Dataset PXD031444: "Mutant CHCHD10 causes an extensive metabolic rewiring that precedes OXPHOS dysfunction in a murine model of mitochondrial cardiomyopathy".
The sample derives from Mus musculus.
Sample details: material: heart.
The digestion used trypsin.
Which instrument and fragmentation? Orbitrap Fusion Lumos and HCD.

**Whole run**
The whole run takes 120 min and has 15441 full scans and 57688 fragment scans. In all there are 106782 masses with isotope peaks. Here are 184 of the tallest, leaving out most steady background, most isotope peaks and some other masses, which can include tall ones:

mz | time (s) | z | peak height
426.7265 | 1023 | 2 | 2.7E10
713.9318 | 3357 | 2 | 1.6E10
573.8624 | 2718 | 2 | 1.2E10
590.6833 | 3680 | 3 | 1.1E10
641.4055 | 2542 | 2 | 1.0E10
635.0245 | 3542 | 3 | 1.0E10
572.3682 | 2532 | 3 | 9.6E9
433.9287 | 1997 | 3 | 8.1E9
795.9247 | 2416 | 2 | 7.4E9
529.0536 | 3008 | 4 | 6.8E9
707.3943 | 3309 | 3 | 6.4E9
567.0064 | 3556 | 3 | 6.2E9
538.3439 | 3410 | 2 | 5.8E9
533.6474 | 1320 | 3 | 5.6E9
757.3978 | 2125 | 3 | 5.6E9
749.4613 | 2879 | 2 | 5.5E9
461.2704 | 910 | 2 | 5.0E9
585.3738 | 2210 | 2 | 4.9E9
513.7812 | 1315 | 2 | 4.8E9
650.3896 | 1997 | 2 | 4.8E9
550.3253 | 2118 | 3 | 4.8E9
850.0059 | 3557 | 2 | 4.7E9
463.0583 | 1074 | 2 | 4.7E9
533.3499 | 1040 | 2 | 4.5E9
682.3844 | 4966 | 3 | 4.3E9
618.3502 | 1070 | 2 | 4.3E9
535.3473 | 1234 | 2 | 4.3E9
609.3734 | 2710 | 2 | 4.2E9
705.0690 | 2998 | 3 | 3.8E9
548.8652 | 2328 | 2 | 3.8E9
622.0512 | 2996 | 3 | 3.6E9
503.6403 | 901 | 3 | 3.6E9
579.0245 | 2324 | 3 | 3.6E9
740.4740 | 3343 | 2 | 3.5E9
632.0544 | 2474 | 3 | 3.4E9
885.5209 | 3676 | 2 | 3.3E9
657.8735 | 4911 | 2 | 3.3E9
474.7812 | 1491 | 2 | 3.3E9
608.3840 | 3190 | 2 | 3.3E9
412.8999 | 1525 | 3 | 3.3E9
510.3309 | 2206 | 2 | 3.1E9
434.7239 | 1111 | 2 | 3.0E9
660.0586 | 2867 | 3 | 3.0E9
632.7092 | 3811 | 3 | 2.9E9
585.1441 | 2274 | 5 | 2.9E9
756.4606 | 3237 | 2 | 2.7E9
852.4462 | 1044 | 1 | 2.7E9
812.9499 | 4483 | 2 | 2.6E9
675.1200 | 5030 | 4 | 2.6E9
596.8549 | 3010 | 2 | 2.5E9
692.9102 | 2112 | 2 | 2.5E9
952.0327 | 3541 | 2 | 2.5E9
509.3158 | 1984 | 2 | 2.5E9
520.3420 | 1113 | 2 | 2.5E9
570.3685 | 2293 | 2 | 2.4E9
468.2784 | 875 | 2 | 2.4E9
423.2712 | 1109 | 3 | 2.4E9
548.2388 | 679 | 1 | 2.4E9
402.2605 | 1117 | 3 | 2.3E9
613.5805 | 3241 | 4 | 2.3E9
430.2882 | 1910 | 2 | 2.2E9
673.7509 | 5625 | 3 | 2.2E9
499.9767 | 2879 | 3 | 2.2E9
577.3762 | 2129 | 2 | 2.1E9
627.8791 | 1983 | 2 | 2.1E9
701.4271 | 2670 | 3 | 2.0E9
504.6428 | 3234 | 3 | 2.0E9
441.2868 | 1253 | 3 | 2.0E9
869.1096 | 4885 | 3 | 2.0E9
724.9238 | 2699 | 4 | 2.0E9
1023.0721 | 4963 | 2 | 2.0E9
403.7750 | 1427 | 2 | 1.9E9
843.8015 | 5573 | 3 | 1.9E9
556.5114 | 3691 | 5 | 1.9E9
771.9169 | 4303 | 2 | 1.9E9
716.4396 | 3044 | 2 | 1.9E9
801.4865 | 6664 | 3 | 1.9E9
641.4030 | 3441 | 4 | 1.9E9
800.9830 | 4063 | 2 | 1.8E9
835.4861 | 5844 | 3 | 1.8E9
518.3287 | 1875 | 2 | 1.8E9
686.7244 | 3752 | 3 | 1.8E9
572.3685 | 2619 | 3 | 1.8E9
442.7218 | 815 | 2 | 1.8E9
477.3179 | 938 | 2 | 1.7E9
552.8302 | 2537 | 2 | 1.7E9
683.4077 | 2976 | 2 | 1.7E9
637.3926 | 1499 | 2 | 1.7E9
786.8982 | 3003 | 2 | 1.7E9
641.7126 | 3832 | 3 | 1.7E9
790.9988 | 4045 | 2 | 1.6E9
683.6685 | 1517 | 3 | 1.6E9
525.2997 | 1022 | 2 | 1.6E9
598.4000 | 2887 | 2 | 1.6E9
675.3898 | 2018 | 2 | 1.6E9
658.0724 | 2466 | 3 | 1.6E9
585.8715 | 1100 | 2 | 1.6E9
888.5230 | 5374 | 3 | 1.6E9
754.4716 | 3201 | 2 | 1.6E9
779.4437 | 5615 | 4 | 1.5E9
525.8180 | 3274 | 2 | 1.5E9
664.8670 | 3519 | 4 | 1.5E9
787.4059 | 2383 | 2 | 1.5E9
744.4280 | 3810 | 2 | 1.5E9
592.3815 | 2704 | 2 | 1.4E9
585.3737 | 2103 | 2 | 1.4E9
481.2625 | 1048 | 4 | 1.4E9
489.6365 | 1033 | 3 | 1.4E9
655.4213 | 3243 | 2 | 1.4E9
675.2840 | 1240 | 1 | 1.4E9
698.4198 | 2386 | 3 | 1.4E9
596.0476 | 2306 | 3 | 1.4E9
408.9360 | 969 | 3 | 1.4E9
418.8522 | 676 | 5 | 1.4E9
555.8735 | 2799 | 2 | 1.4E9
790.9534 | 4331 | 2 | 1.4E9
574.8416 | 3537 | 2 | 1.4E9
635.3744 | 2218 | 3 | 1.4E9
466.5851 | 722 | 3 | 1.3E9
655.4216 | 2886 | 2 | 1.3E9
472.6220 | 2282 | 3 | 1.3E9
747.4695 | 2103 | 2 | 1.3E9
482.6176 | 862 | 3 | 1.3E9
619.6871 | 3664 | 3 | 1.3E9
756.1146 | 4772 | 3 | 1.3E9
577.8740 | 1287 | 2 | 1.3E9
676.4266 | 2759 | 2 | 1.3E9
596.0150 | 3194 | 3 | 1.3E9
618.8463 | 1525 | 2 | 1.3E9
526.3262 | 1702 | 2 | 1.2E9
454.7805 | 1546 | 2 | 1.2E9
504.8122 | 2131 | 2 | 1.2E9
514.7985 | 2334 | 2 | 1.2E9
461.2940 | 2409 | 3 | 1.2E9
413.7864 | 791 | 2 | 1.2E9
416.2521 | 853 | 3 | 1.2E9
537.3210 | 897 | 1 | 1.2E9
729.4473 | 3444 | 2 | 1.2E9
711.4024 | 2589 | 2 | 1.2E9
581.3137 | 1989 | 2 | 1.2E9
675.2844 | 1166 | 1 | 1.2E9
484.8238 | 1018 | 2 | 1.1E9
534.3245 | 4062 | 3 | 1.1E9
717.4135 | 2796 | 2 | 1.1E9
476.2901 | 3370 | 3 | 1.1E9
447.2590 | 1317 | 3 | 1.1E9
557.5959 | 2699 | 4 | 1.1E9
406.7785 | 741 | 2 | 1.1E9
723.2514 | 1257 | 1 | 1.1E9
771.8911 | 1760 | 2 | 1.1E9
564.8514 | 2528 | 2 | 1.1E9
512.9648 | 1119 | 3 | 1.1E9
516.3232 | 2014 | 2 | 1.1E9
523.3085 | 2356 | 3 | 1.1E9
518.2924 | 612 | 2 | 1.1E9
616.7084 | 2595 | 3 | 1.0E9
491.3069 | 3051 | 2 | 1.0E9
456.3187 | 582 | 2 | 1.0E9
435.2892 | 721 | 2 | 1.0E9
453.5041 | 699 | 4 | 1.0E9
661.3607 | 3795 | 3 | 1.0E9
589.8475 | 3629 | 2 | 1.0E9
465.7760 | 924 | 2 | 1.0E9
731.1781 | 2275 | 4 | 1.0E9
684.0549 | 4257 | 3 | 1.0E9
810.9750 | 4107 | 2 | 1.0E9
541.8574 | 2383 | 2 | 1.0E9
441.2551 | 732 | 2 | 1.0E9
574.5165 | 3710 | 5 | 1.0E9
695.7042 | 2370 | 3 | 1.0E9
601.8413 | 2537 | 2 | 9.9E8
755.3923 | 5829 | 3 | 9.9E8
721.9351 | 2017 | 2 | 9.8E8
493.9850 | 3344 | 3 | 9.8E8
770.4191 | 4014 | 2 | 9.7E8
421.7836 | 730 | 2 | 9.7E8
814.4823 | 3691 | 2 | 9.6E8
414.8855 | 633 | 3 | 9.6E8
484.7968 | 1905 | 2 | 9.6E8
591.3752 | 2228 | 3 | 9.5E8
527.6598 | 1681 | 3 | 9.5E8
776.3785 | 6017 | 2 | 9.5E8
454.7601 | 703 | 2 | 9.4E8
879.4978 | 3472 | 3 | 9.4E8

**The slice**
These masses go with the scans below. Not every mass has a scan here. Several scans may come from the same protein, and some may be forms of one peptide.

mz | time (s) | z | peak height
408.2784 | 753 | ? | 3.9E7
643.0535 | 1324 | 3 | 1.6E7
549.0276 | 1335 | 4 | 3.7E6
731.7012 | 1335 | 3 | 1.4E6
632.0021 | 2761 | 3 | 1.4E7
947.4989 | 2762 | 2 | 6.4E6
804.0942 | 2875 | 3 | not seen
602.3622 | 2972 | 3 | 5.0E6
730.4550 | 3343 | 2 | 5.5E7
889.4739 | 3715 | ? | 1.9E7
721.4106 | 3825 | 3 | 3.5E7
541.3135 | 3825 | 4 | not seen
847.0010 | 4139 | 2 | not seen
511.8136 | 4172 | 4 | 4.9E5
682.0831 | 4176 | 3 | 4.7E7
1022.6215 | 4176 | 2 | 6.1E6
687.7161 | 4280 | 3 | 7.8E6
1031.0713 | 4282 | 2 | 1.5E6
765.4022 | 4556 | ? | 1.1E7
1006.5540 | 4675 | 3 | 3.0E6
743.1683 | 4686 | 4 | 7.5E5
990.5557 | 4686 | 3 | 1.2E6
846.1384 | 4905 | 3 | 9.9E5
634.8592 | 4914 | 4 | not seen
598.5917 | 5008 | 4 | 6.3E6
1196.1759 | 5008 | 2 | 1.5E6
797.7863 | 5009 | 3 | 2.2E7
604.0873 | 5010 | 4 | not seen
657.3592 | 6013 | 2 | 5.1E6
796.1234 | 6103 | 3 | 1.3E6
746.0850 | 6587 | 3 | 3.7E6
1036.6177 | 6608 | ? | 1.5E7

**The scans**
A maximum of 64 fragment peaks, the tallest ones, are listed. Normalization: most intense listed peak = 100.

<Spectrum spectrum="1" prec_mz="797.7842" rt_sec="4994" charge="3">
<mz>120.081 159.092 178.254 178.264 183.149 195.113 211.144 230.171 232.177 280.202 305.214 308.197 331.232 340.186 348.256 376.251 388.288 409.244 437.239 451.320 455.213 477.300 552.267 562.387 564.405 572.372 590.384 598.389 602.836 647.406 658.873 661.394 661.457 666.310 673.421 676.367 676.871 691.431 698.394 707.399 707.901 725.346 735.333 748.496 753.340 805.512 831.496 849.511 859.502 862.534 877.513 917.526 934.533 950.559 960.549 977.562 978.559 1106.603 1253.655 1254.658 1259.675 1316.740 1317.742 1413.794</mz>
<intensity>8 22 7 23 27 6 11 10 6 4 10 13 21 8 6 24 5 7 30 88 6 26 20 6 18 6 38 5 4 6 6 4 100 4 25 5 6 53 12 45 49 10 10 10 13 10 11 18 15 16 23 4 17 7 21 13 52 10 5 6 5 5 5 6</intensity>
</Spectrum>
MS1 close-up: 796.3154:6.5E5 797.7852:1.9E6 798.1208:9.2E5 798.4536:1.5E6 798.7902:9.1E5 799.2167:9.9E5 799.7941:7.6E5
Candidate sequences:
  (tmtpro)-ATLTWTPPLEDGGSPIK(tmtpro): 99%
From: Titin (Ttn, A2ASS6)
Interpreted peaks: 661.457 [y3], 451.320 [y1], 691.431 [b4], 978.559 [b6], 707.901 [y11²⁺ iso1], 707.399 [y11²⁺], 590.384 [b3], 437.239 [PPLE internal], 183.149 [PL-CO internal], 477.300 [b2], 673.421 [b4-H2O], 376.251 [b1], 877.513 [b5], 159.092 [immonium W], 331.232 [y3²⁺], 960.549 [b6-H2O], 552.267 [PPLED internal], 849.511 [a5], 564.405 [y2], 862.534 [y6], 859.502 [b5-H2O], 308.197 [PPL internal], 977.562 [y7], 698.394 [y11-H2O²⁺], 211.144 [PL internal], 805.512 [y5], 748.496 [y4], 1106.603 [y8], 305.214 [tag ion], 340.186 [PLE internal], 409.244 [TPPL internal], 950.559 [a6], 455.213 [PLED internal], 572.372 [b3-H2O], 1413.794 [y11], 195.113 [PP internal], 348.256 [a1], 658.873 [y10²⁺], 562.387 [a3], 1317.742 [y10 iso1], 1316.740 [y10]

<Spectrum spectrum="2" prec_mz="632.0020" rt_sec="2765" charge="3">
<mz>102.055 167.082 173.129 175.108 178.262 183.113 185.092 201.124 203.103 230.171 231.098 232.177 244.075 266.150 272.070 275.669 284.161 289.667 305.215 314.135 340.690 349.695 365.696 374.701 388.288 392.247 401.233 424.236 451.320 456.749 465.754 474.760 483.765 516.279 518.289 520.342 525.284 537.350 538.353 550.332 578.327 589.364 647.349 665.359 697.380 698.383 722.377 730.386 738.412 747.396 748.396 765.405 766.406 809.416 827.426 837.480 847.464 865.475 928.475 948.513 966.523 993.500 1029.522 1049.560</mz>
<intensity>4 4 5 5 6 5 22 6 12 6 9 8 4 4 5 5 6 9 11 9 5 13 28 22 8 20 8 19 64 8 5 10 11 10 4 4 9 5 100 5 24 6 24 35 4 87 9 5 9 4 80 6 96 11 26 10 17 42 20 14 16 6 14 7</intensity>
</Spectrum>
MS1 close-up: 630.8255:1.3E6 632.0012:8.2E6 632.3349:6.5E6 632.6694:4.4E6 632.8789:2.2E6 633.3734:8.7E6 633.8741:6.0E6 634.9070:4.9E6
Candidate sequences:
  (tmtpro)-SWSTVTTEC(cam)SK(tmtpro): 99%
From: Titin (Ttn, A2ASS6)
Interpreted peaks: 538.353 [y2], 766.406 [b4], 698.383 [y3], 748.396 [b4-H2O], 451.320 [y1], 865.475 [b5], 665.359 [b3], 827.426 [y4], 578.327 [b2], 647.349 [b3-H2O], 185.092 [TT-H2O internal], 928.475 [y5], 392.247 [b1], 847.464 [b5-H2O], 966.523 [b6], 948.513 [b6-H2O], 1029.522 [y6], 349.695 [y3²⁺], 203.103 [TT internal], 305.215 [tag ion], 809.416 [y4-H2O], 837.480 [a5], 231.098 [TE internal], 738.412 [a4], 1049.560 [b7-H2O], 201.124 [TV internal], 173.129 [TV-CO internal], 183.113 [TV-H2O internal], 175.108 [TT-CO internal], 550.332 [a2], 340.690 [y3-H2O²⁺], 102.055 [immonium E], 520.342 [y2-H2O]

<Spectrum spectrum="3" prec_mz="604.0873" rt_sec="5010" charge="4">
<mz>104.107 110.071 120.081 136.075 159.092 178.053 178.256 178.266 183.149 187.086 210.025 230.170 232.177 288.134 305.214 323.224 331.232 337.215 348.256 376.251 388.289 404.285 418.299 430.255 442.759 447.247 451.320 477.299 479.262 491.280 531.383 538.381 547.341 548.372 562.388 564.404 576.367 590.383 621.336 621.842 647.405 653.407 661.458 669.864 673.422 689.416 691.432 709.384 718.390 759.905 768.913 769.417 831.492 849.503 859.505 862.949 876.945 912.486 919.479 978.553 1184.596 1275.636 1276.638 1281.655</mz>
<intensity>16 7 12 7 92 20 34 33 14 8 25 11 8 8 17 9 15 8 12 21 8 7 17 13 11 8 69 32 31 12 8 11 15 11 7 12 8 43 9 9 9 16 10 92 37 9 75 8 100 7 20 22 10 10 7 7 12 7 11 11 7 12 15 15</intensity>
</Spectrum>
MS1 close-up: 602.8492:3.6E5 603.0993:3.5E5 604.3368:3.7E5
Compared with scan 1, this peptide measures about 21.99 Da heavier. The peaks in common include that scan's b2, b3, b4, b6, y1, y2, y3 and y3²⁺. Shifted by that mass, divided by the ion's charge: that scan's y10²⁺ to 669.864, y11²⁺ to 718.390.
Candidate sequences:
  (tmtpro)-ATLTWTPPLEDGGSPIK(tmtpro), carrying a sodium ion in place of a proton (+21.982 Da) at an undetermined site: 90%
From: Titin (Ttn, A2ASS6)
Interpreted peaks: 718.390 [y11²⁺], 669.864 [y10²⁺], 159.092 [immonium W], 691.432 [b4], 451.320 [y1], 590.383 [b3], 673.422 [b4-H2O], 477.299 [b2], 769.417 [y12²⁺ iso1], 376.251 [b1], 768.913 [y12²⁺], 305.214 [tag ion], 331.232 [y3²⁺], 564.404 [y2], 348.256 [a1], 978.553 [b6], 661.458 [y3], 621.842 [y9²⁺ iso1], 621.336 [y9²⁺], 288.134 [TW internal], 709.384 [y11-H2O²⁺], 859.505 [b5-H2O], 912.486 [y14²⁺], 562.388 [a3], 759.905 [y12-H2O²⁺]

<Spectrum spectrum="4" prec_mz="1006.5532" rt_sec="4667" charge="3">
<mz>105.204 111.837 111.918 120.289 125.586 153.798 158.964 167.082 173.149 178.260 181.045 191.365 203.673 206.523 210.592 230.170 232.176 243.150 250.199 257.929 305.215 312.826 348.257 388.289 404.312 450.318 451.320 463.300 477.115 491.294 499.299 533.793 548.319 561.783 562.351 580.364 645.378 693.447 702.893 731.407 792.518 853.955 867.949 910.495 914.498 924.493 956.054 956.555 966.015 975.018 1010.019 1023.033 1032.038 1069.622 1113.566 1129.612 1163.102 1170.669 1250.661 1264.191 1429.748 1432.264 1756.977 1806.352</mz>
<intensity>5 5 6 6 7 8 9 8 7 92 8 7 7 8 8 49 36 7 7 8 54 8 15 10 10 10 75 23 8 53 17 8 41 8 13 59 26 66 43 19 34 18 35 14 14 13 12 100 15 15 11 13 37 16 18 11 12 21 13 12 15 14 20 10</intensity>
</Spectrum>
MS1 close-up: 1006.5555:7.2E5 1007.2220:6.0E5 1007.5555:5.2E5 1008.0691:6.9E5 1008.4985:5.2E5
Candidate sequences:
  (tmtpro)-WGPPK(tmtpro)DDGGSEITNYVLEK(tmtpro): 99%
From: Titin (Ttn, A2ASS6)
Interpreted peaks: 451.320 [y1], 693.447 [y3], 580.364 [y2], 305.215 [tag ion], 491.294 [b1], 702.893 [b7²⁺], 548.319 [b2], 1032.038 [b14²⁺], 867.949 [b11²⁺], 792.518 [y4], 463.300 [a1], 1170.669 [y7], 731.407 [b8²⁺], 1113.566 [b15²⁺], 1069.622 [y6], 975.018 [b13²⁺], 966.015 [b13-H2O²⁺], 1023.033 [b14-H2O²⁺], 924.493 [b12²⁺], 562.351 [y2-H2O], 1264.191 [y18²⁺], 1163.102 [b16²⁺], 1129.612 [y15-H2O²⁺]

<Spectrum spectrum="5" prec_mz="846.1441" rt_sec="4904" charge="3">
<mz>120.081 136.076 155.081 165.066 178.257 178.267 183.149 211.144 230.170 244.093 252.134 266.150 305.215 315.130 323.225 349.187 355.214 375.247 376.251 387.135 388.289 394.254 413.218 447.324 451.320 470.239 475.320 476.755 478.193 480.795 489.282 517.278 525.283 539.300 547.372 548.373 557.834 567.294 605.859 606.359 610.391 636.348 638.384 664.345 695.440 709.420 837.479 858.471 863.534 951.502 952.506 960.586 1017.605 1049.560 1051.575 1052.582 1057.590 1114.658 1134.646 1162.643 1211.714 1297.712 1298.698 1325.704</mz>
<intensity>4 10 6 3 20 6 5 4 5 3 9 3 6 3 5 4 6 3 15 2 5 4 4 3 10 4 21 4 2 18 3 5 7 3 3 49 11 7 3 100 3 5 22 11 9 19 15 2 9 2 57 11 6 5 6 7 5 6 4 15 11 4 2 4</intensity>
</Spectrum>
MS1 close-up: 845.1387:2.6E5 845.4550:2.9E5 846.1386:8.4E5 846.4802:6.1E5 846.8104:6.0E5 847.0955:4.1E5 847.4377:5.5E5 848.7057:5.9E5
Candidate sequences:
  (tmtpro)-AVYAQDPLYPPGPPAFPK(tmtpro): 99%
From: Titin (Ttn, A2ASS6)
Interpreted peaks: 606.359 [y9²⁺], 952.506 [b6], 548.373 [y2], 638.384 [b3], 475.320 [b2], 709.420 [b4], 480.795 [y6²⁺], 837.479 [b5], 376.251 [b1], 1162.643 [b8], 960.586 [y6], 557.834 [y8²⁺], 1211.714 [y9], 451.320 [y1], 136.076 [immonium Y], 695.440 [y3], 252.134 [PPG internal], 863.534 [y5], 567.294 [PGPPAF internal], 1114.658 [y8], 1017.605 [y7], 155.081 [PG internal], 305.215 [tag ion], 183.149 [PL-CO internal], 517.278 [PPGPPA internal], 1049.560 [b7], 1325.704 [b9], 120.081 [immonium F], 413.218 [PPAF internal], 211.144 [PL internal], 349.187 [PPGP internal], 1297.712 [a9], 1134.646 [a8], 315.130 [AQD internal], 610.391 [a3], 244.093 [QD internal], 447.324 [a2], 266.150 [PPA internal], 478.193 [YAQD internal]

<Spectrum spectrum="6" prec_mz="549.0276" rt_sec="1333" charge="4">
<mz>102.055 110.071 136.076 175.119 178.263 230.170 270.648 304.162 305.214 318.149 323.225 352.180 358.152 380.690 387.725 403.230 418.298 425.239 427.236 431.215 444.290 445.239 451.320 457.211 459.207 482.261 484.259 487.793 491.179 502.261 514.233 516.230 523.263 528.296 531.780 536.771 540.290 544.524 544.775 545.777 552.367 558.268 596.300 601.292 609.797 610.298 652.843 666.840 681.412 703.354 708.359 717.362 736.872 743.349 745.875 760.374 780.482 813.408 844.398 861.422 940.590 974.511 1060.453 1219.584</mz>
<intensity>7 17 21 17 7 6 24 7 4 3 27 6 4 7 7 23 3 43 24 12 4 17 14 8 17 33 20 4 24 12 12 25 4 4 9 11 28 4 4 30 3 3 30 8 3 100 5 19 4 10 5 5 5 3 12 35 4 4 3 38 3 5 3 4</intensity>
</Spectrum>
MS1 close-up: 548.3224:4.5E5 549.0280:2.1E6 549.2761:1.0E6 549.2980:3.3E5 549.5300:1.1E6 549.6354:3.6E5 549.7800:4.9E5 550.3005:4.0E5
Candidate sequences:
  (tmtpro)-RPTDDGGSEITGYHVER: 99%
From: Titin (Ttn, A2ASS6)
Interpreted peaks: 610.298 [b9²⁺], 861.422 [y7], 760.374 [y6], 545.777 [b8²⁺], 540.290 [y4], 270.648 [y4²⁺], 403.230 [y3], 136.076 [immonium Y], 666.840 [b10²⁺], 445.239 [b5²⁺], 175.119 [y1], 110.071 [immonium H], 502.261 [b7²⁺], 745.875 [b12²⁺], 431.215 [y7²⁺], 536.771 [b8-H2O²⁺], 703.354 [y5], 601.292 [b9-H2O²⁺], 387.725 [b4²⁺], 304.162 [y2], 380.690 [y6²⁺], 102.055 [immonium E], 352.180 [y5²⁺], 974.511 [y8], 708.359 [b11-H2O²⁺], 736.872 [b12-H2O²⁺], 717.362 [b11²⁺], 1219.584 [b9], 358.152 [GYH internal], 544.775 [precursor-NH3⁴⁺], 305.214 [tag ion], 523.263 [y4-NH3], 544.524 [precursor-H2O⁴⁺], 743.349 [y6-NH3], 844.398 [y7-NH3]

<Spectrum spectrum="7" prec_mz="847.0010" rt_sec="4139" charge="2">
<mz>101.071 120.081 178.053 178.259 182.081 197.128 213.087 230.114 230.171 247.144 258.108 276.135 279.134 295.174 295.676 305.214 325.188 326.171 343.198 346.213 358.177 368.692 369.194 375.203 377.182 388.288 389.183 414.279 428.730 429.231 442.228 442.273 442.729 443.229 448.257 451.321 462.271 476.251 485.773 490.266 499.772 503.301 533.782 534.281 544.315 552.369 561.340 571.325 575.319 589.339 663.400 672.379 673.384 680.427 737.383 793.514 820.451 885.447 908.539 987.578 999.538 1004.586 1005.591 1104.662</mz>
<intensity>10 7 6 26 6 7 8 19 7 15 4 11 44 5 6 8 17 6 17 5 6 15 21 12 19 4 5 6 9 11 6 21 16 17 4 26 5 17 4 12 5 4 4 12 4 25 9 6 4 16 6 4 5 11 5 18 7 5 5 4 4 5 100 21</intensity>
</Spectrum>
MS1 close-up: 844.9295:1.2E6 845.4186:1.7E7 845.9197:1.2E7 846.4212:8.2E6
Candidate sequences:
  ITQFVVPDLQTK(tmtpro): 99%
From: Titin (Ttn, A2ASS6)
Interpreted peaks: 1005.591 [y6], 451.321 [y1], 552.369 [y2], 1104.662 [y7], 377.182 [TQF internal], 230.114 [TQ internal], 793.514 [y4], 476.251 [TQFV internal], 343.198 [b3], 325.188 [b3-H2O], 589.339 [b5], 247.144 [FV internal], 490.266 [b4], 375.203 [QFV internal], 680.427 [y3], 276.135 [QF internal], 101.071 [immonium Q], 561.340 [a5], 305.214 [tag ion], 213.087 [PD internal], 120.081 [immonium F], 197.128 [b2-H2O], 663.400 [y3-NH3], 571.325 [b5-H2O], 326.171 [b3-NH3], 908.539 [y5], 346.213 [FVV internal], 462.271 [a4], 503.301 [y6²⁺], 987.578 [y6-H2O]

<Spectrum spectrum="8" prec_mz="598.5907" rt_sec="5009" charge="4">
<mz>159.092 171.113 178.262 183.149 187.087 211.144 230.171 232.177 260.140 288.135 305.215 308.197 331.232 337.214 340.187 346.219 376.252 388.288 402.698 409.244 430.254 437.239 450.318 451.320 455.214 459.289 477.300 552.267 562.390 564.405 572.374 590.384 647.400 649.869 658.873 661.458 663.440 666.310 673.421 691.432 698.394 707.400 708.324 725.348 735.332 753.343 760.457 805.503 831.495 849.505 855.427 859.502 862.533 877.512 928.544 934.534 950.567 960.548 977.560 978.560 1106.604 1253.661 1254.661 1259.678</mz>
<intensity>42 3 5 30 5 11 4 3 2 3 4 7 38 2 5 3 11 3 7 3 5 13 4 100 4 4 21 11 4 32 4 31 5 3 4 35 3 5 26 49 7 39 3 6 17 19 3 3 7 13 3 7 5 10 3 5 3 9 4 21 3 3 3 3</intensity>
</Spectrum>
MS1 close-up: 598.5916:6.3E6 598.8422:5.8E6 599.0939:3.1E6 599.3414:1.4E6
Same neutral mass as scan 1, in a different charge state and at about the same time. The peaks in common include that scan's y2, y3, y3²⁺, y6, y7, y8, y10²⁺ and y11²⁺.
Candidate sequences:
  (tmtpro)-ATLTWTPPLEDGGSPIK(tmtpro): 99%
From: Titin (Ttn, A2ASS6)
Interpreted peaks: 451.320 [y1], 691.432 [b4], 159.092 [immonium W], 707.400 [y11²⁺], 331.232 [y3²⁺], 661.458 [y3], 564.405 [y2], 590.384 [b3], 183.149 [PL-CO internal], 673.421 [b4-H2O], 978.560 [b6], 477.300 [b2], 437.239 [PPLE internal], 552.267 [PPLED internal], 376.252 [b1], 211.144 [PL internal], 877.512 [b5], 960.548 [b6-H2O], 698.394 [y11-H2O²⁺], 308.197 [PPL internal], 859.502 [b5-H2O], 862.533 [y6], 340.187 [PLE internal], 658.873 [y10²⁺], 455.214 [PLED internal], 459.289 [b2-H2O], 562.390 [a3], 305.215 [tag ion], 572.374 [b3-H2O], 977.560 [y7], 288.135 [TW internal], 409.244 [TPPL internal], 950.567 [a6], 649.869 [y10-H2O²⁺], 1106.604 [y8], 663.440 [a4], 260.140 [TW-CO internal]

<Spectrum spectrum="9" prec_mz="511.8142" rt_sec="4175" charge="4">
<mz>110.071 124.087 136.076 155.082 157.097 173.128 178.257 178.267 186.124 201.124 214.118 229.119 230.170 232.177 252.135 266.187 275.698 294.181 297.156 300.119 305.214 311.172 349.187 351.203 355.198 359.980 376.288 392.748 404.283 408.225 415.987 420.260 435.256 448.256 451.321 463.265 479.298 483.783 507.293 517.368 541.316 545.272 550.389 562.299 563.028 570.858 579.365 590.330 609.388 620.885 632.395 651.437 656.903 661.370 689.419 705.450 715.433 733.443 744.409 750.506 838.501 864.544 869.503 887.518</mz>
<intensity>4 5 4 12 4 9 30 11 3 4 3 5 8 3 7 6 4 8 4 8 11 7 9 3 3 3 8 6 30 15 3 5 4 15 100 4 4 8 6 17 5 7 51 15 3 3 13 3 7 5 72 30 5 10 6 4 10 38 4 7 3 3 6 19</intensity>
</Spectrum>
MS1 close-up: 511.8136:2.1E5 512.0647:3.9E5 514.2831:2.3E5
Candidate sequences:
  (tmtpro)-VLDTPGPPVNVTVK(tmtpro): 99%
From: Titin (Ttn, A2ASS6)
Interpreted peaks: 451.321 [y1], 632.395 [b3], 550.389 [y2], 733.443 [b4], 404.283 [b1], 651.437 [y3], 887.518 [b6], 517.368 [b2], 408.225 [PPVN internal], 562.299 [PGPPVN internal], 448.256 [PGPPV internal], 579.365 [y8²⁺], 155.082 [PG internal], 305.214 [tag ion], 715.433 [b4-H2O], 349.187 [PGPP internal], 173.128 [VT-CO internal], 294.181 [PPV internal], 376.288 [a1], 311.172 [PVN internal], 750.506 [y4], 252.135 [PGP internal], 507.293 [PPVNV internal], 869.503 [b6-H2O], 229.119 [LD internal], 705.450 [a4], 201.124 [VT internal], 275.698 [y2²⁺], 864.544 [y5], 214.118 [VN internal], 351.203 [GPPV internal], 186.124 [VN-CO internal]

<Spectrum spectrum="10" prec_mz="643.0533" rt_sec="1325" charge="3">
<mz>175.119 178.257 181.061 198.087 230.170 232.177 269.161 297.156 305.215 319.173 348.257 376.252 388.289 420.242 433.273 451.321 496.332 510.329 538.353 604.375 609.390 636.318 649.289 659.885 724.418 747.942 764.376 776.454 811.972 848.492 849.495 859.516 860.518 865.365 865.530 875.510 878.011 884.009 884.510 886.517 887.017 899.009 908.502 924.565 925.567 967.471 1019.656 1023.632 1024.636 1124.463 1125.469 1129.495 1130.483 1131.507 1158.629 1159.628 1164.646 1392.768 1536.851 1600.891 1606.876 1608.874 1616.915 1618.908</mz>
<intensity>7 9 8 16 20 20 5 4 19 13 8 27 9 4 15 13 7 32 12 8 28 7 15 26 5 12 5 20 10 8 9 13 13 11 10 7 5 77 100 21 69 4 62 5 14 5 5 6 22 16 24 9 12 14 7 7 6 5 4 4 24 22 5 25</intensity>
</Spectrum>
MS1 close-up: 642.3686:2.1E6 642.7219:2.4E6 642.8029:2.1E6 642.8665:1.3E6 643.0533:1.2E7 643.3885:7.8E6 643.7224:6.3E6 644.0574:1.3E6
Candidate sequences:
  (tmtpro)-AGPGK(tmtpro)PSDASK(tmtpro): 99%
From: Titin (Ttn, A2ASS6)
Interpreted peaks: 908.502 [y6], 510.329 [b5²⁺], 609.390 [y3], 376.252 [b1], 659.885 [b8²⁺], 776.454 [y10²⁺], 305.215 [tag ion], 433.273 [b2], 451.321 [y1], 538.353 [y2], 747.942 [y9²⁺], 348.257 [a1], 1019.656 [b5], 724.418 [y4]
Probably mixed in: (tmtpro)-DTDQWC(cam)R/2 at m/z 642.80, with 175.119 [y1], 636.318 [b3], 649.289 [y4], 764.376 [b4], 865.365 [y6]

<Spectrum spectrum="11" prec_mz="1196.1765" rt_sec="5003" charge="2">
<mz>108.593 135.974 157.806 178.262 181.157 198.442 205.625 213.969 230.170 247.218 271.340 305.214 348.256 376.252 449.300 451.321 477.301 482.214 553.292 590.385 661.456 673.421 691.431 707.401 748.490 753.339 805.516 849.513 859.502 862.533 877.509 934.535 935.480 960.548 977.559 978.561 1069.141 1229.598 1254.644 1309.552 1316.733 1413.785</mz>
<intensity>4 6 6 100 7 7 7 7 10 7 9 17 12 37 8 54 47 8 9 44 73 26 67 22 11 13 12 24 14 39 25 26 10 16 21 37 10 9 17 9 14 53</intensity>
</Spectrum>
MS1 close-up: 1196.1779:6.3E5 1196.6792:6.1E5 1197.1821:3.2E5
The same neutral mass as scan 8, at another charge and at about the same time. Recurring here: scan 8's b4, b5, b6, y1, y3, y6, y7 and y11²⁺.
Candidate sequences:
  (tmtpro)-ATLTWTPPLEDGGSPIK(tmtpro): 99%
From: Titin (Ttn, A2ASS6)
Interpreted peaks: 661.456 [y3], 691.431 [b4], 451.321 [y1], 1413.785 [y11], 477.301 [b2], 590.385 [b3], 862.533 [y6], 978.561 [b6], 376.252 [b1], 673.421 [b4-H2O], 877.509 [b5], 849.513 [a5], 707.401 [y11²⁺], 977.559 [y7], 305.214 [tag ion], 960.548 [b6-H2O], 1316.733 [y10], 859.502 [b5-H2O], 348.256 [a1], 805.516 [y5], 748.490 [y4], 449.300 [a2]

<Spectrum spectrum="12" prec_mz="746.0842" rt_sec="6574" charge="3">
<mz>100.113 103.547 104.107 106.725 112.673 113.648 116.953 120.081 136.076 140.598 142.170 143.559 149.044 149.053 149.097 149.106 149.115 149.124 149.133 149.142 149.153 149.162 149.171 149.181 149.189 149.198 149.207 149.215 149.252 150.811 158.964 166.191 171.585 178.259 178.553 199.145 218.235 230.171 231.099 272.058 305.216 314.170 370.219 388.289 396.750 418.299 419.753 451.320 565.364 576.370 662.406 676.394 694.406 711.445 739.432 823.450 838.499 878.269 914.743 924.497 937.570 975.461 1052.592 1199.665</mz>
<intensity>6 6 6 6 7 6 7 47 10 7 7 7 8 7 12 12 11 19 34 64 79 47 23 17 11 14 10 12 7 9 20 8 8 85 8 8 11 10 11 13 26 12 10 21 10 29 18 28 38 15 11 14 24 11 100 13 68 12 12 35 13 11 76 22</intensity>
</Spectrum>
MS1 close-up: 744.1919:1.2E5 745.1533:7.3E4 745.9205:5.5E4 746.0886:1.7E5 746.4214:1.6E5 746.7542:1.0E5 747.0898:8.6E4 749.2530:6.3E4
Candidate sequences:
  (tmtpro)-ITGYVVDFLTEENK(tmtpro): 99%
From: Titin (Ttn, A2ASS6)
Interpreted peaks: 739.432 [b4], 1052.592 [b7], 838.499 [b5], 120.081 [immonium F], 565.364 [y2], 924.497 [y5], 418.299 [b1], 451.320 [y1], 305.216 [tag ion], 694.406 [y3], 1199.665 [b8], 576.370 [b3], 676.394 [y3-H2O], 823.450 [y4], 937.570 [b6], 314.170 [VVD internal], 231.099 [TE internal], 136.076 [immonium Y], 199.145 [VV internal]

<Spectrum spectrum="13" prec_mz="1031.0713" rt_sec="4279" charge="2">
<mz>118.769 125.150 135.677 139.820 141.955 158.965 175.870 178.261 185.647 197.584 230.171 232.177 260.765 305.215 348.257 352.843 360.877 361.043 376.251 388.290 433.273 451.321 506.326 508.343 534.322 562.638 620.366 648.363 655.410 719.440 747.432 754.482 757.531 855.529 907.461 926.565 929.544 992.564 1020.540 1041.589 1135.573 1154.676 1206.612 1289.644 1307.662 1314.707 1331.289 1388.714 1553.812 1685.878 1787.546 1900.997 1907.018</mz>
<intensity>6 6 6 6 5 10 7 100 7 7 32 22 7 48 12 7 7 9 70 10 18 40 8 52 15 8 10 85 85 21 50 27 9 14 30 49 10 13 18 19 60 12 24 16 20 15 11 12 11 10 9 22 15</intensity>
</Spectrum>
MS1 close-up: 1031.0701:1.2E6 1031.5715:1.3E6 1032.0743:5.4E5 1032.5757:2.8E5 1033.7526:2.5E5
Candidate sequences:
  (tmtpro)-AGTNVC(cam)LDATVFGK(tmtpro): 99%
From: Titin (Ttn, A2ASS6)
Interpreted peaks: 655.410 [y3], 648.363 [b4], 376.251 [b1], 1135.573 [b8], 508.343 [y2], 747.432 [b5], 926.565 [y6], 305.215 [tag ion], 451.321 [y1], 907.461 [b6], 754.482 [y4], 1206.612 [b9], 719.440 [a5], 1307.662 [b10], 1041.589 [y7], 1020.540 [b7], 433.273 [b2], 1289.644 [b10-H2O], 1314.707 [y9], 534.322 [b3], 855.529 [y5], 1154.676 [y8], 1388.714 [b11-H2O], 348.257 [a1], 1553.812 [b12], 620.366 [a4], 1685.878 [y13], 506.326 [a3]

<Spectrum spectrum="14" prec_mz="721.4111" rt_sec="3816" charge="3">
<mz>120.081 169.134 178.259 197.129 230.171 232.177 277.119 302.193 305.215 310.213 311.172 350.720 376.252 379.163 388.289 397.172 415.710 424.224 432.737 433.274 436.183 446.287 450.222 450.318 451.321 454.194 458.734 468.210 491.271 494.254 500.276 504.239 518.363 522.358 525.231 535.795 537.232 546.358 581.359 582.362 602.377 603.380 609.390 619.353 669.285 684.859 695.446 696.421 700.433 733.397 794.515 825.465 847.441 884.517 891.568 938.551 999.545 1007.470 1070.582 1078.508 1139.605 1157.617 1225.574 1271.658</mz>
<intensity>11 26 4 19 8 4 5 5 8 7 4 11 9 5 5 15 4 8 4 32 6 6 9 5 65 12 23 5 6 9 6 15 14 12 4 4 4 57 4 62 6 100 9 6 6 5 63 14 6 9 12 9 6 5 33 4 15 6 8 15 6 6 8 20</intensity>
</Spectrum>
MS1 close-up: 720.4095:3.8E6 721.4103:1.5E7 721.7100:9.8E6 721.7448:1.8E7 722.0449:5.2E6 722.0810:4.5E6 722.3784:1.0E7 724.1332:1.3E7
Candidate sequences:
  (tmtpro)-AGIGPPSDASNPVLMK(tmtpro): 99%
From: Titin (Ttn, A2ASS6)
Interpreted peaks: 603.380 [b4], 451.321 [y1], 695.446 [y3], 582.362 [y2], 546.358 [b3], 891.568 [y5], 433.274 [b2], 169.134 [PV-CO internal], 1271.658 [b11], 197.129 [PV internal], 397.172 [PPSD internal], 999.545 [b8], 518.363 [a3], 794.515 [y4], 376.252 [b1], 305.215 [tag ion], 1070.582 [b9], 310.213 [PVL internal], 1139.605 [b10-H2O], 700.433 [b5], 1157.617 [b10], 446.287 [y5²⁺], 884.517 [b7], 468.210 [PPSDA internal], 311.172 [NPV internal]
Probably mixed in: (tmtpro)-QWNNC(cam)AFLESSAK(tmtpro)/3 at m/z 721.71, with 522.358 [y2], 609.390 [y3], 619.353 [b2], 696.421 [y4], 733.397 [b3], 825.465 [y5], 847.441 [b4], 938.551 [y6], 1007.470 [b5], 1078.508 [b6], 1225.574 [b7]

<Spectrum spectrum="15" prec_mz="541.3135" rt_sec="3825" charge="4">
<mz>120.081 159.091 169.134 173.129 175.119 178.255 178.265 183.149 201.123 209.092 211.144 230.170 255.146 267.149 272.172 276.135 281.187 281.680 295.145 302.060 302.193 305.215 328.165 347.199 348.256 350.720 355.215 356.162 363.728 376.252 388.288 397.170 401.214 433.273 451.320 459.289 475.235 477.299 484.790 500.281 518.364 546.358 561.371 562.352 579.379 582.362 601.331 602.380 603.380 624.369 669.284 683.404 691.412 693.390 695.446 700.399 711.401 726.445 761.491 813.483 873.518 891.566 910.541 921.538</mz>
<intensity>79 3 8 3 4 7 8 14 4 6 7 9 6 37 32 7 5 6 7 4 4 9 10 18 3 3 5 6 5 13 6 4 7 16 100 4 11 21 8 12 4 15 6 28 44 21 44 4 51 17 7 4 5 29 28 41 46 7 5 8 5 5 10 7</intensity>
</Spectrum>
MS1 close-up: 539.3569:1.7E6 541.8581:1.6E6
The same neutral mass as scan 14, in a different charge state and at about the same time. Recurring here: scan 14's b1, b2, b3, b4, y1, y2, y3 and y5.
Candidate sequences:
  (tmtpro)-AGIGPPSDASNPVLMK(tmtpro): 90%
From: Titin (Ttn, A2ASS6)
Interpreted peaks: 451.320 [y1], 603.380 [b4], 695.446 [y3], 582.362 [y2], 433.273 [b2], 546.358 [b3], 376.252 [b1], 305.215 [tag ion], 891.566 [y5], 518.364 [a3], 397.170 [PPSD internal], 348.256 [a1]

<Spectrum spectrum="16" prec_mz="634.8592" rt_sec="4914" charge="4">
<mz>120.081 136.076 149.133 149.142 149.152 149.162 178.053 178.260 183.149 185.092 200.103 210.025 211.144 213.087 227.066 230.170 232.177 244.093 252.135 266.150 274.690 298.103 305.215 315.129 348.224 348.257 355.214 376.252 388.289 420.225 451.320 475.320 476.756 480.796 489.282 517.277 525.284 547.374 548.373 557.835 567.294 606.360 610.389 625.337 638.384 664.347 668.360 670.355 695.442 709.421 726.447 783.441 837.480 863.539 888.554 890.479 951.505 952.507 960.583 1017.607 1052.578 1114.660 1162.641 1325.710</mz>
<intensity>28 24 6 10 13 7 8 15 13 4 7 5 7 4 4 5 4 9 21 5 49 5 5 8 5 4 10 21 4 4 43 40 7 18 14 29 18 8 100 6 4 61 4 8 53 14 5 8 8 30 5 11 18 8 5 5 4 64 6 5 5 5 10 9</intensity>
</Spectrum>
The same neutral mass as scan 5, at another charge and at about the same time. The peaks in common include scan 5's y3, y5, y6, y6²⁺, y7, y8, y8²⁺ and y9²⁺.
Candidate sequences:
  (tmtpro)-AVYAQDPLYPPGPPAFPK(tmtpro): 99%
From: Titin (Ttn, A2ASS6)
Interpreted peaks: 548.373 [y2], 952.507 [b6], 606.360 [y9²⁺], 638.384 [b3], 274.690 [y2²⁺], 451.320 [y1], 475.320 [b2], 709.421 [b4], 517.277 [PPGPPA internal], 120.081 [immonium F], 136.076 [immonium Y], 376.252 [b1], 252.135 [PPG internal], 837.480 [b5], 480.796 [y6²⁺], 183.149 [PL-CO internal], 1162.641 [b8], 244.093 [QD internal], 1325.710 [b9], 863.539 [y5], 315.129 [AQD internal], 625.337 [PLYPPG internal], 695.442 [y3], 200.103 [AQ internal], 211.144 [PL internal], 557.835 [y8²⁺], 960.583 [y6], 348.224 [y3²⁺], 1017.607 [y7], 266.150 [PPA internal], 305.215 [tag ion], 1114.660 [y8], 420.225 [PGPPA internal], 610.389 [a3], 348.257 [a1], 185.092 [DP-CO internal], 567.294 [PGPPAF internal], 213.087 [DP internal]

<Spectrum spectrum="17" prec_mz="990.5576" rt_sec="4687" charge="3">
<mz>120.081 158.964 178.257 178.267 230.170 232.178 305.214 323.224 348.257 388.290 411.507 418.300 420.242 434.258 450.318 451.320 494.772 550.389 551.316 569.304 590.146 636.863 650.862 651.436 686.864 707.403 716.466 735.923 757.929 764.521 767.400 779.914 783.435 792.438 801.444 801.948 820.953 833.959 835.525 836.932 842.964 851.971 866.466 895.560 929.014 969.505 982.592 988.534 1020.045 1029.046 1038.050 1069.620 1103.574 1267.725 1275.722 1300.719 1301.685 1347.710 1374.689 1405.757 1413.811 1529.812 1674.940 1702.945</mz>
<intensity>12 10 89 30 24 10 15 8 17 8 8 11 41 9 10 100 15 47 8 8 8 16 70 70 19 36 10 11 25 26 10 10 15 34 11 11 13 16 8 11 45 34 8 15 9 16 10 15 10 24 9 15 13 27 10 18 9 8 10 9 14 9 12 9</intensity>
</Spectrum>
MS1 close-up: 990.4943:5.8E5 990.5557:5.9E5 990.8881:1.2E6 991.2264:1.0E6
Candidate sequences:
  (tmtpro)-DIRPSDIAQITSTPTSSMLTVK(tmtpro): 99%
From: Titin (Ttn, A2ASS6)
Interpreted peaks: 451.320 [y1], 651.436 [y3], 650.862 [b9²⁺], 550.389 [y2], 842.964 [b13-H2O²⁺], 420.242 [b1], 707.403 [b10²⁺], 792.438 [b12-H2O²⁺], 851.971 [b13²⁺], 1267.725 [y9], 764.521 [y4], 757.929 [b11²⁺], 1029.046 [b17-H2O²⁺], 1300.719 [b9], 1069.620 [y7], 988.534 [b6], 305.214 [tag ion], 494.772 [b6²⁺], 895.560 [y5], 1413.811 [b10], 1103.574 [b18²⁺], 801.948 [b12²⁺ iso1], 801.444 [b12²⁺], 982.592 [y6], 1038.050 [b17²⁺], 551.316 [b7²⁺]

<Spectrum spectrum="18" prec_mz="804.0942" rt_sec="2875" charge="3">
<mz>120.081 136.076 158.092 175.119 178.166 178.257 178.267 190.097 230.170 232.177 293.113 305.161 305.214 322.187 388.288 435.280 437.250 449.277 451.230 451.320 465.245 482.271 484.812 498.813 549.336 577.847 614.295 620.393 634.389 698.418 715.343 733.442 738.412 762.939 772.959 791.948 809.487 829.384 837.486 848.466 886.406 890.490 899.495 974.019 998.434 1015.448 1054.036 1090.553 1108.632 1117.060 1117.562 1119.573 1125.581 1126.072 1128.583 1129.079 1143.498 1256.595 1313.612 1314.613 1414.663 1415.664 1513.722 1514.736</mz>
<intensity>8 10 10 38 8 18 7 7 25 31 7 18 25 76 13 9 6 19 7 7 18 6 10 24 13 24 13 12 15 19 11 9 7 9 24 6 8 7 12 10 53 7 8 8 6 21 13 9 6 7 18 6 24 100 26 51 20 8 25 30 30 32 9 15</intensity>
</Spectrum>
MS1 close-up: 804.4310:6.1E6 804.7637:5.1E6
Candidate sequences:
  (tmtpro)-C(cam)K(tmtpro)VTGLQEGNTYEFR: 99%
From: Titin (Ttn, A2ASS6)
Interpreted peaks: 322.187 [y2], 886.406 [y7], 175.119 [y1], 1415.664 [y12 iso1], 1414.663 [y12], 1314.613 [y11 iso1], 305.214 [tag ion], 1313.612 [y11], 498.813 [b3²⁺], 577.847 [b5²⁺], 1015.448 [y8], 1143.498 [y9], 449.277 [b2²⁺], 698.418 [b7²⁺], 465.245 [b1], 305.161 [y2-NH3], 1514.736 [y13 iso1], 634.389 [b6²⁺], 549.336 [b4²⁺], 614.295 [y4], 715.343 [y5], 158.092 [y1-NH3], 848.466 [b10²⁺], 136.076 [immonium Y], 1513.722 [y13], 762.939 [b8²⁺], 120.081 [immonium F], 1256.595 [y10], 451.230 [y3], 890.490 [b11-NH3²⁺], 293.113 [YE internal], 829.384 [y6], 437.250 [a1]

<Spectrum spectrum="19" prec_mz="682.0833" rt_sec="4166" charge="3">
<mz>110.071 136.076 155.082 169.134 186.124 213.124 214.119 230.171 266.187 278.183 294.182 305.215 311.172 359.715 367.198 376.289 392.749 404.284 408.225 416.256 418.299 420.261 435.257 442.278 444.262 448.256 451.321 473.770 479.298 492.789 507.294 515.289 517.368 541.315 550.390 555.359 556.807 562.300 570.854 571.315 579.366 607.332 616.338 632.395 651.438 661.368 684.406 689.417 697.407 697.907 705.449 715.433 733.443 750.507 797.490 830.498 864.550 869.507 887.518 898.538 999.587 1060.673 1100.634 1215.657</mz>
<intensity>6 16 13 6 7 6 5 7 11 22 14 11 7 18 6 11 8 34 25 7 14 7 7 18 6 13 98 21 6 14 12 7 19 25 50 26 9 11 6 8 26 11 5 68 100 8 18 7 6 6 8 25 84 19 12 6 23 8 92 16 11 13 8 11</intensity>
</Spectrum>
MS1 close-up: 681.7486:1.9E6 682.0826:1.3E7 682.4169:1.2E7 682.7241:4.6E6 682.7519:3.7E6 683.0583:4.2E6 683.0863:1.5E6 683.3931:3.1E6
The same neutral mass as scan 9, in a different charge state and at about the same time. Recurring here: that scan's b4, b6, y1, y2, y3, y4, y5 and y8²⁺.
Candidate sequences:
  (tmtpro)-VLDTPGPPVNVTVK(tmtpro): 99%
From: Titin (Ttn, A2ASS6)
Interpreted peaks: 651.438 [y3], 451.321 [y1], 887.518 [b6], 733.443 [b4], 632.395 [b3], 550.390 [y2], 404.284 [b1], 579.366 [y8²⁺], 715.433 [b4-H2O], 408.225 [PPVN internal], 864.550 [y5], 750.507 [y4], 517.368 [b2], 294.182 [PPV internal], 155.082 [PG internal], 1060.673 [y7], 448.256 [PGPPV internal], 507.294 [PPVNV internal], 305.215 [tag ion], 562.300 [PGPPVN internal], 376.289 [a1], 705.449 [a4], 869.507 [b6-H2O], 186.124 [VN-CO internal], 311.172 [PVN internal], 570.854 [y8-NH3²⁺], 830.498 [b5], 214.119 [VN internal]
Probably mixed in: (tmtpro)-IHYLDTTTLIEPVAR/3 at m/z 682.73, with 442.278 [y4], 555.359 [b2], 684.406 [y6], 797.490 [y7], 898.538 [y8], 999.587 [y9], 1100.634 [y10], 1215.657 [y11]

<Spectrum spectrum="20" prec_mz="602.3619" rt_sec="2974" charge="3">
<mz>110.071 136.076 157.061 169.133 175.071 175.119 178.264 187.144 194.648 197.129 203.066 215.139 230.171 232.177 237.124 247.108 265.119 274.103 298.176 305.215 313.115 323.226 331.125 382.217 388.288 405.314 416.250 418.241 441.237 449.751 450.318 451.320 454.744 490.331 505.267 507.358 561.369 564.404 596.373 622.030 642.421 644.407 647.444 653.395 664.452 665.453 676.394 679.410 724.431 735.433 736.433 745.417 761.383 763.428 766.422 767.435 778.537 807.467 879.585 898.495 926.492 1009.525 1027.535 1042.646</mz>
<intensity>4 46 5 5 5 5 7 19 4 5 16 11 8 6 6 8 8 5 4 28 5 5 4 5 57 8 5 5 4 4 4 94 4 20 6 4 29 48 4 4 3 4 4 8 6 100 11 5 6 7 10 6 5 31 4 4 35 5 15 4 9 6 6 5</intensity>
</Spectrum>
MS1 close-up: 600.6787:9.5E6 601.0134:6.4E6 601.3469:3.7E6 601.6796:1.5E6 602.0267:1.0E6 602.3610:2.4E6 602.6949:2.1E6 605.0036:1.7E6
Candidate sequences:
  SDAGK(tmtpro)YTITLK(tmtpro): 99%
From: Titin (Ttn, A2ASS6)
Interpreted peaks: 665.453 [y3], 451.320 [y1], 564.404 [y2], 136.076 [immonium Y], 778.537 [y4], 763.428 [b5], 561.369 [AGK(tmtpro) internal], 305.215 [tag ion], 490.331 [GK(tmtpro) internal], 187.144 [TI-CO internal], 203.066 [b2], 879.585 [y5], 676.394 [DAGK(tmtpro) internal], 215.139 [TI internal], 926.492 [b6], 653.395 [GK(tmtpro)Y internal], 265.119 [YT internal], 247.108 [YT-H2O internal], 735.433 [a5], 724.431 [AGK(tmtpro)Y internal], 505.267 [b7-H2O²⁺], 745.417 [b5-H2O], 237.124 [YT-CO internal], 1027.535 [b7], 1009.525 [b7-H2O], 1042.646 [y6], 175.071 [a2], 197.129 [TI-H2O internal], 313.115 [b4-H2O], 382.217 [b5²⁺], 274.103 [b3], 898.495 [a6], 331.125 [b4], 596.373 [K(tmtpro)Y internal], 647.444 [y3-H2O], 454.744 [b6-H2O²⁺]

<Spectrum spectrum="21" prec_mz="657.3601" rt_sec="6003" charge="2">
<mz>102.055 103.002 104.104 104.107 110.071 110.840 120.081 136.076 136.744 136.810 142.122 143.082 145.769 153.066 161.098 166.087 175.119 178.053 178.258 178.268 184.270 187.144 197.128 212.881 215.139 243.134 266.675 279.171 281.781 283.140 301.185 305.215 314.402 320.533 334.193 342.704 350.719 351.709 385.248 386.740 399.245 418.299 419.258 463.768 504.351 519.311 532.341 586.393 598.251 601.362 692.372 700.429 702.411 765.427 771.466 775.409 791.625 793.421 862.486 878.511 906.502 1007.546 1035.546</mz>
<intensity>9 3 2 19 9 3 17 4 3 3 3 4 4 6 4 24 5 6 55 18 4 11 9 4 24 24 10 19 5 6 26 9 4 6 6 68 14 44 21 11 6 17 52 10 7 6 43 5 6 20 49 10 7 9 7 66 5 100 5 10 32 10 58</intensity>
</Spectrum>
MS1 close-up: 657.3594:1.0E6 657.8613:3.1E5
Candidate sequences:
  (tmtpro)-NLC(cam)TLELF: 99%
From: Titin (Ttn, A2ASS6)
Interpreted peaks: 793.421 [b4], 775.409 [b4-H2O], 1035.546 [b6], 419.258 [b1], 692.372 [b3], 532.341 [b2], 906.502 [b5], 243.134 [LE internal], 215.139 [TL internal], 166.087 [y1], 279.171 [y2], 120.081 [immonium F], 187.144 [TL-CO internal], 878.511 [a5], 1007.546 [a6], 197.128 [TL-H2O internal], 102.055 [immonium E], 305.215 [tag ion], 765.427 [a4], 504.351 [a2]

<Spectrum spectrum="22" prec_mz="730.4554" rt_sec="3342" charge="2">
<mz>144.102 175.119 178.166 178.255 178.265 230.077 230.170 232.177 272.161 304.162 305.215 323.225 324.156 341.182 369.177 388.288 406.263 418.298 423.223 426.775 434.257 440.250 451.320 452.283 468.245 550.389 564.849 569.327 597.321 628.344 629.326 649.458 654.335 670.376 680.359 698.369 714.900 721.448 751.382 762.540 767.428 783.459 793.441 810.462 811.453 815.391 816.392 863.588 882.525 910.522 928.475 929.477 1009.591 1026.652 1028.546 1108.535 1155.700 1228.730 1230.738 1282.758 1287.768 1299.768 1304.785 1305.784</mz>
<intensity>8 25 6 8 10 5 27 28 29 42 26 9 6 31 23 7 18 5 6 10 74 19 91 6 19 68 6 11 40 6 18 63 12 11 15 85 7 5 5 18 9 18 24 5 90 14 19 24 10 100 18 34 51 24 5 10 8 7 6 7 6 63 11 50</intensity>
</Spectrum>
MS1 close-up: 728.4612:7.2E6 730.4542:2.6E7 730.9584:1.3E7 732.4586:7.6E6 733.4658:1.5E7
Candidate sequences:
  (tmtpro)-EYTIVVK(tmtpro): 50%
  (tmtpro)-EYTLVVK(tmtpro): 50%
From: Titin (Ttn, A2ASS6) (or a close relative)
Interpreted peaks for the first candidate: 910.522 [b5], 451.320 [y1], 811.453 [b4], 698.369 [b3], 434.257 [b1], 550.389 [y2], 649.458 [y3], 1009.591 [b6], 597.321 [b2], 305.215 [tag ion], 1026.652 [y6], 863.588 [y5], 793.441 [b4-H2O], 783.459 [a4], 406.263 [a1], 762.540 [y4], 680.359 [b3-H2O], 569.327 [a2], 670.376 [a3], 882.525 [a5], 721.448 [precursor-H2O²⁺]

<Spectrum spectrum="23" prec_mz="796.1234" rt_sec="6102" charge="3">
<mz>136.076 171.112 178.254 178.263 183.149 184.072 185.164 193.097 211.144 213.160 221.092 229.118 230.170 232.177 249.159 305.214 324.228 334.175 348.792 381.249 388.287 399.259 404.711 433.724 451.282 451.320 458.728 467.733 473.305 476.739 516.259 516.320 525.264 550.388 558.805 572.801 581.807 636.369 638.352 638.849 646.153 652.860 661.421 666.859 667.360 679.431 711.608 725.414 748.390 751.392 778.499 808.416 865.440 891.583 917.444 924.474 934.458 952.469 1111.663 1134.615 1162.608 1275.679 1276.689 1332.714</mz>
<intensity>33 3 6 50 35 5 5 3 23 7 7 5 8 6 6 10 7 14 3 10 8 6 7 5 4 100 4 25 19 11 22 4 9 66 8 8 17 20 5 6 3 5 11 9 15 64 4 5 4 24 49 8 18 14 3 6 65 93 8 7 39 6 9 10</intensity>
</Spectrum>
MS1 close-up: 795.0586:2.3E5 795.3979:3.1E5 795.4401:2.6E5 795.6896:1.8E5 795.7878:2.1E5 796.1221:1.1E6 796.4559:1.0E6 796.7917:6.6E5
Candidate sequences:
  (tmtpro)-PAYDGGSPIIGYLVEVK(tmtpro): 99%
From: Titin (Ttn, A2ASS6)
Interpreted peaks: 451.320 [y1], 952.469 [b7], 550.388 [y2], 934.458 [b7-H2O], 679.431 [y3], 778.499 [y4], 1162.608 [b9], 183.149 [PI-CO internal], 136.076 [immonium Y], 751.392 [b4], 211.144 [PI internal], 636.369 [b3], 473.305 [b2], 865.440 [b6], 334.175 [IGY internal], 891.583 [y5], 661.421 [y3-H2O], 1332.714 [b11], 305.214 [tag ion], 381.249 [PIIG internal], 1276.689 [b10 iso1], 1111.663 [y7], 808.416 [b5], 1134.615 [a9], 221.092 [GY internal], 213.160 [LV internal], 324.228 [PII internal], 1275.679 [b10], 924.474 [a7], 229.118 [VE internal], 185.164 [LV-CO internal], 193.097 [GY-CO internal], 171.112 [IG internal]

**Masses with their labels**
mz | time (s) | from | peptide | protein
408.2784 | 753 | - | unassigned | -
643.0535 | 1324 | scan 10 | (tmtpro)-AGPGK(tmtpro)PSDASK(tmtpro) | Ttn
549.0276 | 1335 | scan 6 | (tmtpro)-RPTDDGGSEITGYHVER | Ttn
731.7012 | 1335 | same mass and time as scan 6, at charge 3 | (tmtpro)-RPTDDGGSEITGYHVER | Ttn
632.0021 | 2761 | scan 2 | (tmtpro)-SWSTVTTEC(cam)SK(tmtpro) | Ttn
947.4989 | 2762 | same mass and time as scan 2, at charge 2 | (tmtpro)-SWSTVTTEC(cam)SK(tmtpro) | Ttn
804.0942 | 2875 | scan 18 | (tmtpro)-C(cam)K(tmtpro)VTGLQEGNTYEFR | Ttn
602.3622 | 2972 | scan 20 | SDAGK(tmtpro)YTITLK(tmtpro) | Ttn
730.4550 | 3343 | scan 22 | (tmtpro)-EYTIVVK(tmtpro) (I or L uncertain) | Ttn (or a close relative)
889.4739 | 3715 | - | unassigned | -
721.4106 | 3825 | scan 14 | (tmtpro)-AGIGPPSDASNPVLMK(tmtpro) | Ttn
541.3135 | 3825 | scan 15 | (tmtpro)-AGIGPPSDASNPVLMK(tmtpro) | Ttn
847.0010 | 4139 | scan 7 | ITQFVVPDLQTK(tmtpro) | Ttn
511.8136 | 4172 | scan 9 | (tmtpro)-VLDTPGPPVNVTVK(tmtpro) | Ttn
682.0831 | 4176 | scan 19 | (tmtpro)-VLDTPGPPVNVTVK(tmtpro) | Ttn
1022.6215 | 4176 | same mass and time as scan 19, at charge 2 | (tmtpro)-VLDTPGPPVNVTVK(tmtpro) | Ttn
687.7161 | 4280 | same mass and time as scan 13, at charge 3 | (tmtpro)-AGTNVC(cam)LDATVFGK(tmtpro) | Ttn
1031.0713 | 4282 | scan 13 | (tmtpro)-AGTNVC(cam)LDATVFGK(tmtpro) | Ttn
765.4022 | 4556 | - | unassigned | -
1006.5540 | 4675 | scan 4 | (tmtpro)-WGPPK(tmtpro)DDGGSEITNYVLEK(tmtpro) | Ttn
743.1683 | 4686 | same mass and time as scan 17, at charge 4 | (tmtpro)-DIRPSDIAQITSTPTSSMLTVK(tmtpro) | Ttn
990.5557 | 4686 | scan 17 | (tmtpro)-DIRPSDIAQITSTPTSSMLTVK(tmtpro) | Ttn
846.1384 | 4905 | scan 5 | (tmtpro)-AVYAQDPLYPPGPPAFPK(tmtpro) | Ttn
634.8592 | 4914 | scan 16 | (tmtpro)-AVYAQDPLYPPGPPAFPK(tmtpro) | Ttn
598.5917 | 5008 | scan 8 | (tmtpro)-ATLTWTPPLEDGGSPIK(tmtpro) | Ttn
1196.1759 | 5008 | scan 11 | (tmtpro)-ATLTWTPPLEDGGSPIK(tmtpro) | Ttn
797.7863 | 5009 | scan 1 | (tmtpro)-ATLTWTPPLEDGGSPIK(tmtpro) | Ttn
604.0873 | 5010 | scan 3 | (tmtpro)-ATLTWTPPLEDGGSPIK(tmtpro) with a sodium ion in place of a proton (+21.982 Da); the site is not settled | Ttn
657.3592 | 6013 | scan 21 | (tmtpro)-NLC(cam)TLELF | Ttn
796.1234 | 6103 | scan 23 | (tmtpro)-PAYDGGSPIIGYLVEVK(tmtpro) | Ttn
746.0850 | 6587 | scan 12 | (tmtpro)-ITGYVVDFLTEENK(tmtpro) | Ttn
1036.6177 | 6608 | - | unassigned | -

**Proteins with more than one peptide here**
- Scans 1, 2, 3, 4, 5, 6, 7, 8, 9, 10, 11, 12, 13, 14, 15, 16, 17, 18, 19, 20, 21, 22 and 23: 17 peptides of Titin (Ttn, A2ASS6). These scans cover residues 21098-21111, 21138-21145, 21357-21385, 21401-21417, 21565-21585, 21621-21631, 21704-21717, 21837-21847, 21886-21904, 22208-22229, 22278-22294, 22383-22399, 22420-22434, 22441-22456 and 22519-22530 of its 35213 residues. 1 of the peptides could also come from a close relative.